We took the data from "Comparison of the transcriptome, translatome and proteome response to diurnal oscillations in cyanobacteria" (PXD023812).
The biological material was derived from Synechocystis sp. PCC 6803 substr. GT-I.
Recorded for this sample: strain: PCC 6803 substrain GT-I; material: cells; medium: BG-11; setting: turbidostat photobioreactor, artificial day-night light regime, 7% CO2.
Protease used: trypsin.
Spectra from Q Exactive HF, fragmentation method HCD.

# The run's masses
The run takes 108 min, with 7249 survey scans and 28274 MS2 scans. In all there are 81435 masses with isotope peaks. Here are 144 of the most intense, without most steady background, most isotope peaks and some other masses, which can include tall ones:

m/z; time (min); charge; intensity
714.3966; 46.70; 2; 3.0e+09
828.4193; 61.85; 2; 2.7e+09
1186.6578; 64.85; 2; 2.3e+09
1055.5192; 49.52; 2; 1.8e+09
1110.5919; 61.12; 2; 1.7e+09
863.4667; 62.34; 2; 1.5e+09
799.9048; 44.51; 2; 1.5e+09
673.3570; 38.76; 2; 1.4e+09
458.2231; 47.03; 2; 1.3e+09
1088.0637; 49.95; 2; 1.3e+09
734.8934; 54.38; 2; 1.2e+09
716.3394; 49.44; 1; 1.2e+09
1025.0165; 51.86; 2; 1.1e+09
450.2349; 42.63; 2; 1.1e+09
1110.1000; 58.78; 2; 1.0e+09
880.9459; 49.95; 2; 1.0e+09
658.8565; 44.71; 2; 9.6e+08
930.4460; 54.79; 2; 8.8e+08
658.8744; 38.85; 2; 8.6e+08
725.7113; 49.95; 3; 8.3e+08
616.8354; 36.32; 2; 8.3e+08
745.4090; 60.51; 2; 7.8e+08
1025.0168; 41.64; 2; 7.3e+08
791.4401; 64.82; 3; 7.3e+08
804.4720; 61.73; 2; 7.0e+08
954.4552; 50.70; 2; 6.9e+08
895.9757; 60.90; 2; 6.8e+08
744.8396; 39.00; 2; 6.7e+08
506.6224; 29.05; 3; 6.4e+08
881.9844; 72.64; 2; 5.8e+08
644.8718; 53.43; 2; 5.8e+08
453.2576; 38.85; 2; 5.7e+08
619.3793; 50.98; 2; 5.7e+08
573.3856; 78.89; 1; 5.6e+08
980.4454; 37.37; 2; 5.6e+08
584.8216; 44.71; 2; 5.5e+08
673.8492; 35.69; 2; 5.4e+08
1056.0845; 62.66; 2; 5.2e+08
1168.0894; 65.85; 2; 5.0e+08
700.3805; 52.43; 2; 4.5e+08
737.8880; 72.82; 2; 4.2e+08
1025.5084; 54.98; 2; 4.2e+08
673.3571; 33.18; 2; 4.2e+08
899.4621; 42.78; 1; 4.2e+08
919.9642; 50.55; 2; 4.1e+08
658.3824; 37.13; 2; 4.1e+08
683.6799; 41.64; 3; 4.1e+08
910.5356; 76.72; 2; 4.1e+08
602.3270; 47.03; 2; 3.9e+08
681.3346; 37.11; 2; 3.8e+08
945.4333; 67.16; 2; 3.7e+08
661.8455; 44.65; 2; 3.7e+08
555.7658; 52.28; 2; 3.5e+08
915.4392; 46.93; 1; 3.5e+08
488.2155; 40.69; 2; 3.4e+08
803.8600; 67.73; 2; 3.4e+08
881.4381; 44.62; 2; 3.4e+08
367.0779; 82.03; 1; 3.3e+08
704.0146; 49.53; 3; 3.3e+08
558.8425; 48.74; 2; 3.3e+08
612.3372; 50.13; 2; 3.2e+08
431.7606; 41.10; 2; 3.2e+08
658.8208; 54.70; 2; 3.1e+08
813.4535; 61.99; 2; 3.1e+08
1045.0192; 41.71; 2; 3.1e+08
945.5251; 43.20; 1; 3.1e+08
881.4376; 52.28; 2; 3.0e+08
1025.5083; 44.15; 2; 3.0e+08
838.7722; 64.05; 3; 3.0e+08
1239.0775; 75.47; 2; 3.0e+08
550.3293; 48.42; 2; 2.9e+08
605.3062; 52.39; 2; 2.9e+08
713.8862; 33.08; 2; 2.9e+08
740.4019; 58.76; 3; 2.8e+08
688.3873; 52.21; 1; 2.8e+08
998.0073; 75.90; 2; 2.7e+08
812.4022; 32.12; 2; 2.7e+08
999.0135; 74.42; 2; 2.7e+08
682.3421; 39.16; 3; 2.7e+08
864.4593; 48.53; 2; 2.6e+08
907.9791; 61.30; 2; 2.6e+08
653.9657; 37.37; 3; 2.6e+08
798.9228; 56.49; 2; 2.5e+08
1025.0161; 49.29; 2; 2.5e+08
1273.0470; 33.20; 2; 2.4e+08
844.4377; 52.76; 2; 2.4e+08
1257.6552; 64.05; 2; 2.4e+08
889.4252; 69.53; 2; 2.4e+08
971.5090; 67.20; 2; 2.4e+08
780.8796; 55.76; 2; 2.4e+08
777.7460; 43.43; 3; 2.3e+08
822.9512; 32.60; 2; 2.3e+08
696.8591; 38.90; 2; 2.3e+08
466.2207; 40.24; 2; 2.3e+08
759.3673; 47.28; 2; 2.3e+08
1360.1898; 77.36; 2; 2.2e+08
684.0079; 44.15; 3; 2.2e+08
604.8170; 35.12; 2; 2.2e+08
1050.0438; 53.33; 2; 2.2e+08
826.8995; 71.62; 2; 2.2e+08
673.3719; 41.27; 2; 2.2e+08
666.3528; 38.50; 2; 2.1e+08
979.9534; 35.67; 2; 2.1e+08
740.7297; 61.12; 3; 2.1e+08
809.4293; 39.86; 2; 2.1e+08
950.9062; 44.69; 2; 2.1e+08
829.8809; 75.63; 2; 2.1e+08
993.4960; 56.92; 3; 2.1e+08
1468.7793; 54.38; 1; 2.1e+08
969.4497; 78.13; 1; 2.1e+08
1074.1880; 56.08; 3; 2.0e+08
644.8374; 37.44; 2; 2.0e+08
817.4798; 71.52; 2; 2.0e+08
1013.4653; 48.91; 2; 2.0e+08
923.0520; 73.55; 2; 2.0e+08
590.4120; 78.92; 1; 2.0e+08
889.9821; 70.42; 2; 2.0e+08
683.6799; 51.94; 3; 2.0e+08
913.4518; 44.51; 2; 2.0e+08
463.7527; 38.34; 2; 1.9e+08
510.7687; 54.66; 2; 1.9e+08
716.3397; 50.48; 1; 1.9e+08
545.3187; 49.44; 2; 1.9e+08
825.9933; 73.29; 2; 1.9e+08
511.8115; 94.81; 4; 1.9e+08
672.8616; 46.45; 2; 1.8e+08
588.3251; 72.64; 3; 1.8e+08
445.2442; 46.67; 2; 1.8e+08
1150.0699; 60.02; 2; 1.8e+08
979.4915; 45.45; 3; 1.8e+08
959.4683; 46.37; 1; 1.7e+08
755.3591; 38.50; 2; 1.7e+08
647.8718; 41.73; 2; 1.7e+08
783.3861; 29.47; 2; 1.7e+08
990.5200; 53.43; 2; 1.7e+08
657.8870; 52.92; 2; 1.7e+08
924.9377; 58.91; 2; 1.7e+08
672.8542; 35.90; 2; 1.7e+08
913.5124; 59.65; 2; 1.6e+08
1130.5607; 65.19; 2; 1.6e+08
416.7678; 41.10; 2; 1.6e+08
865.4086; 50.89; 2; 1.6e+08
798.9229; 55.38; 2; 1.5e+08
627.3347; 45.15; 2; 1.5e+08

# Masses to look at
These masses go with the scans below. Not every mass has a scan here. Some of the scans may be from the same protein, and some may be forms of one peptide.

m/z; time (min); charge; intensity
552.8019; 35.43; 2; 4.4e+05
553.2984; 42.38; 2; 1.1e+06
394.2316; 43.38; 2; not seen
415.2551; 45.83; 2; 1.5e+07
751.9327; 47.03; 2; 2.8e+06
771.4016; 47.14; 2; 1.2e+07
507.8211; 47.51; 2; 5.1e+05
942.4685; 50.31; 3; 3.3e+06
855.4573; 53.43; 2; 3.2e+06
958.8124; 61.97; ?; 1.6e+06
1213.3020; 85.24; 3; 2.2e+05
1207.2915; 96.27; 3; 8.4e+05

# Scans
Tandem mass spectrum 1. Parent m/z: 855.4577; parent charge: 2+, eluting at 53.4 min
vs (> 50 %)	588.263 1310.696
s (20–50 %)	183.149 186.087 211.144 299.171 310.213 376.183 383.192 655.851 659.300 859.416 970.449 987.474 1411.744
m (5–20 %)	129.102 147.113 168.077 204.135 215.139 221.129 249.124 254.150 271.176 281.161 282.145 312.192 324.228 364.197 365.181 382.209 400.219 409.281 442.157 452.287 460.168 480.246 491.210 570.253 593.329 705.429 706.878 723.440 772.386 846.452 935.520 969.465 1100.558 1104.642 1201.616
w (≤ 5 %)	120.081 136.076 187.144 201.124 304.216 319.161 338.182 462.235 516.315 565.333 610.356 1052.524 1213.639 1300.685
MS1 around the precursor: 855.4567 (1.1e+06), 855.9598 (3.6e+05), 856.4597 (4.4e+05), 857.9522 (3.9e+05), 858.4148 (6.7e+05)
Peak identities:
y1 +K 147.11
y3 +GD 319.16
y4 +G 376.18
y5 +N(+0.98) 491.21
y6 +P 588.26
y7 +A 659.30
y8 +L 772.39
y9 +S 859.42
y10 +Q 987.47
y11 +I 1100.56
y12 +L 1213.64
y13 +P 1310.70
y13++ 655.85
y14 +T 1411.74
b2 +QG 186.09
b3 +I 299.17
b4 +T 400.22
b6 +PL 610.36
b7 +I 723.44
y1-H2O 129.10
y6-H2O 570.25
y10-H2O 969.47
y10-NH3 970.45
b2-H2O 168.08
b3-H2O 281.16
b3-NH3 282.15
b4-H2O 382.21
b4-NH3 383.19
b5-NH3 480.25
b6-NH3 593.33
b7-H2O 705.43
b11-H2O 1104.64
a3 271.18
parent-H2O++ 846.45
int PL-CO 183.15
int IT-CO 187.14
int SL 201.12
int PL 211.14
int IT 215.14
int ITP 312.19
int PLI 324.23
int PN(+0.98)GGD 442.16
int PLIQ 452.29
Sequence: QGITPLIQSLAPN(+0.98)GGDK
Estimated confidence: 99%
Protein: Arginine biosynthesis bifunctional protein ArgJ (argJ, P74122)

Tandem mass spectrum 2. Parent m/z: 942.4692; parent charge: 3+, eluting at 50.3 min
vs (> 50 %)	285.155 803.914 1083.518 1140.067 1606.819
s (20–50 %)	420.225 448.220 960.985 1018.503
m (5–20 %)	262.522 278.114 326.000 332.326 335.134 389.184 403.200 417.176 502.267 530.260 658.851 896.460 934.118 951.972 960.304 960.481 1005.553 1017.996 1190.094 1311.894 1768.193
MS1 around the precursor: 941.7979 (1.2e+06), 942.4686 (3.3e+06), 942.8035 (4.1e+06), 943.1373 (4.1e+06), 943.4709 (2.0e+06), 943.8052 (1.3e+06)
Peak identities:
y9 1005.55
y14 1606.82
y14++ 803.91
y16++ +GQ 896.46
y17++ +Q 960.48
y18++ +D 1018.00
y19++ +M 1083.52
y20++ +L 1140.07
b3 +LGN 285.16
b4 +Y 448.22
y17-NH3++ 951.97
b5-NH3 530.26
a4 420.23
int NY 278.11
int GNY 335.13
y17++ iso1 960.99
y18++ iso1 1018.50
Sequence: LGNYVLMDQGQPLEFDRPGASNYLK
Estimated confidence: 90%
Protein: Arginine biosynthesis bifunctional protein ArgJ (argJ, P74122)

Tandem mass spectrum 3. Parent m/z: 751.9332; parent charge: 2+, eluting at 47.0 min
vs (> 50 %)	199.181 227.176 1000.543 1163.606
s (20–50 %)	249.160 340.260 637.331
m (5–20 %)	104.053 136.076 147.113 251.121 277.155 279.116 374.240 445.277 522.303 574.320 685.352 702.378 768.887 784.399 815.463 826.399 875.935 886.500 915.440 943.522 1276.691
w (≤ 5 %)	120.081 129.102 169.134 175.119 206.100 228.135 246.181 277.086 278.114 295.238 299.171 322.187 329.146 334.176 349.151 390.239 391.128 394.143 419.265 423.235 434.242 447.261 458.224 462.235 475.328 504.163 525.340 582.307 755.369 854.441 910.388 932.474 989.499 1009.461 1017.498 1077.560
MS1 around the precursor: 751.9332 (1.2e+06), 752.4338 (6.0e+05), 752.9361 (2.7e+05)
Peak identities:
y1 +K 147.11
y2 +V 246.18
y4 +GA 374.24
y5 +A 445.28
y6 +E 574.32
y7 +Q 702.38
y8 +I 815.46
y9 +A 886.50
y10 +G 943.52
y11 +G 1000.54
y12 +Y 1163.61
y12++ 582.31
y13 +L 1276.69
b2 +LL 227.18
b3 +L 340.26
y1-H2O 129.10
y7-NH3 685.35
a2 199.18
int GAV 228.14
int LY-CO 249.16
int LY 277.16
int YGG 278.11
int GGAI 299.17
int QEA 329.15
int LYG 334.18
int YGGA 349.15
int LLY 390.24
int LLYG 447.26
Imm-Y 136.08
Sequence: LLLYGGAIQEAGAVK
Estimated confidence: 99%
Protein: Peptide chain release factor 3 (prfC, P73473)

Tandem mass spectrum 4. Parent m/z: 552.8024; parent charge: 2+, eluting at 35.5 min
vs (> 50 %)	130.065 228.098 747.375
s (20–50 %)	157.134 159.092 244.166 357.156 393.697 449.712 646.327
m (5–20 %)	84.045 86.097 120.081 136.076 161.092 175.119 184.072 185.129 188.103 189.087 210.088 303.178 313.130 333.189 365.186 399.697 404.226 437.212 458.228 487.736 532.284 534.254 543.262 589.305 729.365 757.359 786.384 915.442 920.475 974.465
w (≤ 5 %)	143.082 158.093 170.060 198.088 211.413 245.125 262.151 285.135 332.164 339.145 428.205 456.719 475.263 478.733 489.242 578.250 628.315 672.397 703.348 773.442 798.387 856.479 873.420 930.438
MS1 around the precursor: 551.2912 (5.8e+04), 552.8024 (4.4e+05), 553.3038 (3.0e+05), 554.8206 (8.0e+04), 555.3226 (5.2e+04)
Peak identities:
y2 +PK 244.17
y6 672.40
y7 +T 773.44
y8 +M(+15.99) 920.48
b2 +AI 185.13
b3 +M(+15.99) 332.16
b5 +TT 534.25
y8-CH4SO 856.48
a2 157.13
Imm-L/I 86.10
Sequence: AIM(+15.99)TTDLVPK
Estimated confidence: 90%
Protein: Arginine biosynthesis bifunctional protein ArgJ (argJ, P74122)

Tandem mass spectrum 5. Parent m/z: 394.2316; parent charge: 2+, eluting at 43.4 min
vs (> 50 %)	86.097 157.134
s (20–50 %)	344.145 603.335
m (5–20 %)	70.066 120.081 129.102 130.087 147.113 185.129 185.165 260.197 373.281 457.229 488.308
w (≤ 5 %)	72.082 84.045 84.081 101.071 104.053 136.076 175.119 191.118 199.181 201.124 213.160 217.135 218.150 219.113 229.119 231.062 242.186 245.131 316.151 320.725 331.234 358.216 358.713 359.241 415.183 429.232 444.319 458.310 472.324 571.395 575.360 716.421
Peak identities:
y1 +K 147.11
y2 +L 260.20
y3 +L 373.28
y4 +D 488.31
y5 +D 603.34
y6 +L 716.42
y6++ 358.71
b2 +AL 185.13
b4 +DD 415.18
y1-H2O 129.10
y1-NH3 130.09
y2-H2O 242.19
a2 157.13
int LD-CO 201.12
int LD 229.12
int DD 231.06
int LDD 344.15
int LDDL 457.23
Imm-K-NH3 84.08
Imm-L/I 86.10
Sequence: ALDDLLK
Estimated confidence: 99%
Protein: Peptide chain release factor 3 (prfC, P73473)

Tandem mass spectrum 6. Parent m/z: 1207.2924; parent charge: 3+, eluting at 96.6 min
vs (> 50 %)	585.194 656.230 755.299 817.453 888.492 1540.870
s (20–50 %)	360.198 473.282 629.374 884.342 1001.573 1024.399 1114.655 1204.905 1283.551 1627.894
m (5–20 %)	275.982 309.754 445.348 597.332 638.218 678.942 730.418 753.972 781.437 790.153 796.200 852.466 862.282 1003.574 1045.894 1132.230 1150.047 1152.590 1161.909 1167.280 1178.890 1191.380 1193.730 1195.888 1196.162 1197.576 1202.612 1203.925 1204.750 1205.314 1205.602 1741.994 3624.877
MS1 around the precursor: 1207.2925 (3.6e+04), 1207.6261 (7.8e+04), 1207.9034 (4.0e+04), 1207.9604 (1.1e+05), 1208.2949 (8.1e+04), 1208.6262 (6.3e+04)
Peak identities:
y3 +GQR 360.20
y4 +I 473.28
y6 +GV 629.37
y7 +T 730.42
y8 +S 817.45
y9 +A 888.49
y10 +L 1001.57
y11 +L 1114.66
y15 1540.87
y16 +S 1627.89
b5 585.19
b6 +A 656.23
b7 +V 755.30
b8 +E 884.34
b12 1283.55
b6-H2O 638.22
b10-H2O 1024.40
Sequence: (-17.03)-QGWDDAVESAQLLAQGLNISPESILLASTGVIGQR
Estimated confidence: 90%
Protein: Arginine biosynthesis bifunctional protein ArgJ (argJ, P74122)

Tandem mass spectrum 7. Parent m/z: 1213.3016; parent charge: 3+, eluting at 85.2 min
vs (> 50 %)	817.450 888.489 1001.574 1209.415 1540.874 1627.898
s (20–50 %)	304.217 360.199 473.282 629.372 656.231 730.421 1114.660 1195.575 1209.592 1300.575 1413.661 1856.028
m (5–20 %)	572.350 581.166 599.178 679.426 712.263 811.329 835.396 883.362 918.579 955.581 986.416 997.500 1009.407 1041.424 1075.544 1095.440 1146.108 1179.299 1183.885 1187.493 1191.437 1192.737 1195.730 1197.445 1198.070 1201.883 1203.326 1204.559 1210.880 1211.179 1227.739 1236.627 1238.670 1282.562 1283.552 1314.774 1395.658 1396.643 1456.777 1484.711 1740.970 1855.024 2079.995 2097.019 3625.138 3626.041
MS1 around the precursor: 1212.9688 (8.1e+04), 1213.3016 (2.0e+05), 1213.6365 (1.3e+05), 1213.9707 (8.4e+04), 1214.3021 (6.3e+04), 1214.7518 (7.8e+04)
Peak identities:
y3 +GQR 360.20
y4 +I 473.28
y5 +V 572.35
y6 +G 629.37
y7 +T 730.42
y8 +S 817.45
y9 +A 888.49
y10 +L 1001.57
y11 +L 1114.66
y12 +I 1227.74
y13 +S 1314.77
y15 +PE 1540.87
y16 +S 1627.90
y17 +I 1740.97
y18 +N 1855.02
b11 1187.49
b12 +L 1300.58
b13 +L 1413.66
b14 +A 1484.71
b20 2097.02
b6-NH3 656.23
b8-H2O 883.36
b10-H2O 1041.42
b12-H2O 1282.56
b12-NH3 1283.55
b13-H2O 1395.66
b13-NH3 1396.64
b20-NH3 2080.00
y18 iso1 1856.03
Sequence: QGWDDAVESAQLLAQGLNISPESILLASTGVIGQR via the M+1 peak
Estimated confidence: 99%
Protein: Arginine biosynthesis bifunctional protein ArgJ (argJ, P74122)

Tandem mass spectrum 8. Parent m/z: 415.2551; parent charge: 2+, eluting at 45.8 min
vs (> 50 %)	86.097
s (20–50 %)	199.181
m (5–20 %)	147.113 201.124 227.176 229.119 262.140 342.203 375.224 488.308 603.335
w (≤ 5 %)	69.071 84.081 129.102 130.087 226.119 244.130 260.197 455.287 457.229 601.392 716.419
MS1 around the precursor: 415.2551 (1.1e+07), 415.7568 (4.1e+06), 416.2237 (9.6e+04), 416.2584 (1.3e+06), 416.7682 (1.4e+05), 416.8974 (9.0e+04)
Peak identities:
y1 +K 147.11
y2 +D 262.14
y3 +L 375.22
y4 +L 488.31
y5 +D 603.34
y6 +L 716.42
b2 +IL 227.18
b3 +D 342.20
b4 +L 455.29
y1-H2O 129.10
y1-NH3 130.09
y2-H2O 244.13
a2 199.18
int LD-CO 201.12
int LD 229.12
int DLLD 457.23
Imm-K-NH3 84.08
Imm-L/I 86.10
Sequence: ILDLLDK
Estimated confidence: 50%
Next best: IIDILDK (50%)
Protein: UvrABC system protein A (uvrA, P73412)

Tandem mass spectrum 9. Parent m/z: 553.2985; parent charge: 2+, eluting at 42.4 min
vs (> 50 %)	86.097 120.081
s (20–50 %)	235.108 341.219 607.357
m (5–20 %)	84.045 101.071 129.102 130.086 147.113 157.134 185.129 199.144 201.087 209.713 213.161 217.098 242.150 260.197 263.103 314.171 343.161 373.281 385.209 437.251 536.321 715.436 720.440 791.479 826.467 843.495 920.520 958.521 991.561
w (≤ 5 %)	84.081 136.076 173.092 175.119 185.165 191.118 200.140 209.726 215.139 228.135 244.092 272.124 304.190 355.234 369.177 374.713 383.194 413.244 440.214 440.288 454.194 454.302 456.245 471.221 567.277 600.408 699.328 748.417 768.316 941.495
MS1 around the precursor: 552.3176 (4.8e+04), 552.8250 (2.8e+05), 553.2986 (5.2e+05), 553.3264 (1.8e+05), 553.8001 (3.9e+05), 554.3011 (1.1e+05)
Peak identities:
y1 +K 147.11
y2 +I 260.20
y3 +L 373.28
y5 +NL 600.41
y6 +N(+0.98) 715.44
y7 +Q 843.50
y8 +D 958.52
b2 +FD 263.10
y1-H2O 129.10
y1-NH3 130.09
y7-NH3 826.47
y8-NH3 941.50
a2 235.11
int NL-CO 200.14
int NL 228.14
int DQ 244.09
int NLL 341.22
int N(+0.98)NL 343.16
int NLLI 454.30
int N(+0.98)NLL 456.25
int QN(+0.98)NL 471.22
Imm-Q-NH3 84.05
Imm-K-NH3 84.08
Imm-L/I 86.10
Imm-Q 101.07
Imm-F 120.08
Sequence: FDQN(+0.98)NLLIK
Estimated confidence: 95%
Protein: Arginine biosynthesis bifunctional protein ArgJ (argJ, P74122)

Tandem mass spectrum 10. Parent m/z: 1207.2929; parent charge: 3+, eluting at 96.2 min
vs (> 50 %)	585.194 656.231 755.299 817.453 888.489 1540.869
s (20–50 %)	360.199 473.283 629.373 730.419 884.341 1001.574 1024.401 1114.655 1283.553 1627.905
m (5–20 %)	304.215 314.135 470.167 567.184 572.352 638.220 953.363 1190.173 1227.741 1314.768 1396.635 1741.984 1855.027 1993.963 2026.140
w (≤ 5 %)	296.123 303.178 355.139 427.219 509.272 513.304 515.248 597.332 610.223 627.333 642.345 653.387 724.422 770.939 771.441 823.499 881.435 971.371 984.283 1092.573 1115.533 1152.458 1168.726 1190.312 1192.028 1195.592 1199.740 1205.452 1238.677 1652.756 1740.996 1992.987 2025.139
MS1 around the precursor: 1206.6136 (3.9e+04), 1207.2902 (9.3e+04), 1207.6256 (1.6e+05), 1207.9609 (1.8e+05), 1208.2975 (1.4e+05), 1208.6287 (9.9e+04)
Same precursor as scan 6 and at about the same time. Recurring here: that scan's y6, y7, y8, y9, y10, y11, y15 and y16.
Peak identities:
y2 +QR 303.18
y3 +G 360.20
y4 +I 473.28
y5 +V 572.35
y6 +G 629.37
y7 +T 730.42
y8 +S 817.45
y9 +A 888.49
y10 +L 1001.57
y11 +L 1114.66
y12 +I 1227.74
y13 +S 1314.77
y15 +PE 1540.87
y15++ 770.94
y16 +S 1627.91
y17 +I 1741.00
y18 +N 1855.03
y20 +GL 2025.14
b3 +(-17.03)-QGW 355.14
b4 +D 470.17
b5 +D 585.19
b6 +A 656.23
b7 +V 755.30
b8 +E 884.34
b9 +S 971.37
b12 +AQL 1283.55
b13 +L 1396.64
b16 +AQG 1652.76
b5-H2O 567.18
b6-H2O 638.22
b9-H2O 953.36
b10-H2O 1024.40
b11-H2O 1152.46
int SPE-H2O 296.12
int SPE 314.14
int ISPE 427.22
int PESILL 653.39
y15++ iso1 771.44
Sequence: (-17.03)-QGWDDAVESAQLLAQGLNISPESILLASTGVIGQR
Estimated confidence: 99%
Protein: Arginine biosynthesis bifunctional protein ArgJ (argJ, P74122)

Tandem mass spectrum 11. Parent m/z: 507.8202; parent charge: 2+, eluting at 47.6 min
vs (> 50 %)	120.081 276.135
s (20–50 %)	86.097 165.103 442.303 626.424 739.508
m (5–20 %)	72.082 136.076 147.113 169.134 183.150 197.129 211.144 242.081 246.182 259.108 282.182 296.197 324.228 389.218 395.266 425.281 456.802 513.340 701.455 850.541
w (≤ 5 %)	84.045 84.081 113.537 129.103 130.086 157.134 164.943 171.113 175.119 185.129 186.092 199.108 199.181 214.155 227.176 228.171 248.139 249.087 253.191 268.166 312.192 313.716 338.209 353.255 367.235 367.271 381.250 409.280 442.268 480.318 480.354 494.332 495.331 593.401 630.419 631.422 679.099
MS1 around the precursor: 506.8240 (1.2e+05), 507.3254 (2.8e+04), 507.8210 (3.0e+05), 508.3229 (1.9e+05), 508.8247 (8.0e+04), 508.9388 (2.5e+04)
Peak identities:
y1 +K 147.11
y2 +V 246.18
y4 +PV 442.30
y5 +A 513.34
y6 +L 626.42
y6++ 313.72
y7 +I 739.51
b2 +FQ 276.14
b3 +I 389.22
y1-H2O 129.10
y1-NH3 130.09
y2-H2O 228.17
y8-NH3 850.54
b2-NH3 259.11
a2 248.14
int LA-CO 157.13
int PV-CO 169.13
int LA 185.13
int PV 197.13
int IL-CO 199.18
int IL 227.18
int APV 268.17
int LAP 282.18
int PVV 296.20
int APVV 367.24
int LAPV 381.25
int ILAP 395.27
Imm-V 72.08
Imm-Q-NH3 84.05
Imm-K-NH3 84.08
Imm-L/I 86.10
Imm-F 120.08
Sequence: FQILAPVVK
Estimated confidence: 99%
Protein: UvrABC system protein A (uvrA, P73412)

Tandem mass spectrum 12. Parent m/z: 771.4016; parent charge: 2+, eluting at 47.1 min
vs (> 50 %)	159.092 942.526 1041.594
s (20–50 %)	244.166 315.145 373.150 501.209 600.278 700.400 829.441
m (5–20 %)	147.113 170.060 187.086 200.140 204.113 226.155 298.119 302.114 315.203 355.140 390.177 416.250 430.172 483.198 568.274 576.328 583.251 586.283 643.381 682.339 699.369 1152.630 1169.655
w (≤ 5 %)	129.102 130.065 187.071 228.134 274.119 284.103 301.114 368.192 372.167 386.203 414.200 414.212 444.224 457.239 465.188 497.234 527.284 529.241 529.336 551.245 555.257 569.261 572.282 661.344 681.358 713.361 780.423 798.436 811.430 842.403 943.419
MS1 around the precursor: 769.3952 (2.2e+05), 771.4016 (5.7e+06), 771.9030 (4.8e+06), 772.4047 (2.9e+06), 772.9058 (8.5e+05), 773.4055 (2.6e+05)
Peak identities:
y1 +K 147.11
y2 +P 244.17
y3 +A 315.20
y4 +T 416.25
y5 +I 529.34
y6 +N 643.38
y7 +G 700.40
y8 +E 829.44
y9 +I 942.53
y10 +V 1041.59
y11 +Q 1169.66
b2 +AD 187.07
b3 +W 373.15
b4 +Q 501.21
b5 +V 600.28
b6 +I 713.36
b7 +E 842.40
y1-H2O 129.10
y2-H2O 226.16
y8-H2O 811.43
y11-NH3 1152.63
y11-H2O++ 576.33
b3-H2O 355.14
b4-H2O 483.20
b5-NH3 583.25
a5 572.28
int QV-CO 200.14
int QV 228.13
int DW-CO 274.12
int EGN 301.11
int DW 302.11
int WQ 315.15
int GNIT 386.20
int IEGN 414.20
int WQV 414.21
int DWQ 430.17
int DWQV 529.24
Imm-W 159.09
Sequence: ADWQVIEGNITAPK
Estimated confidence: 99%
Protein: Arginine biosynthesis bifunctional protein ArgJ (argJ, P74122)

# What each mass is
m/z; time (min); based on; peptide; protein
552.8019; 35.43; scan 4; AIM(+15.99)TTDLVPK; argJ
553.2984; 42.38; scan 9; FDQN(+0.98)NLLIK; argJ
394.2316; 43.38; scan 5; ALDDLLK; prfC
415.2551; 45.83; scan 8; ILDLLDK (I or L uncertain); uvrA
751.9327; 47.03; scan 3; LLLYGGAIQEAGAVK; prfC
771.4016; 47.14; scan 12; ADWQVIEGNITAPK; argJ
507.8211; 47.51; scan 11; FQILAPVVK; uvrA
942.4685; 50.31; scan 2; LGNYVLMDQGQPLEFDRPGASNYLK; argJ
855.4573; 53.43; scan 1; QGITPLIQSLAPN(+0.98)GGDK; argJ
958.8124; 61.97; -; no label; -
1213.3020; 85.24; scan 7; QGWDDAVESAQLLAQGLNISPESILLASTGVIGQR via the M+1 peak; argJ
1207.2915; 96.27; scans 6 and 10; (-17.03)-QGWDDAVESAQLLAQGLNISPESILLASTGVIGQR; argJ

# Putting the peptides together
- Scans 1, 2, 4, 6, 7, 9, 10 and 12: 6 peptides of Arginine biosynthesis bifunctional protein ArgJ (argJ, P74122). These scans cover residues 2-15, 89-123, 131-147, 151-160 and 334-367 of its 413 residues.
- Scans 3 and 5: 2 peptides of Peptide chain release factor 3 (prfC, P73473). These scans cover residues 15-21 and 46-60 of its 547 residues.
- Scans 8 and 11: 2 peptides of UvrABC system protein A (uvrA, P73412). These scans cover residues 151-159 and 236-242 of its 970 residues.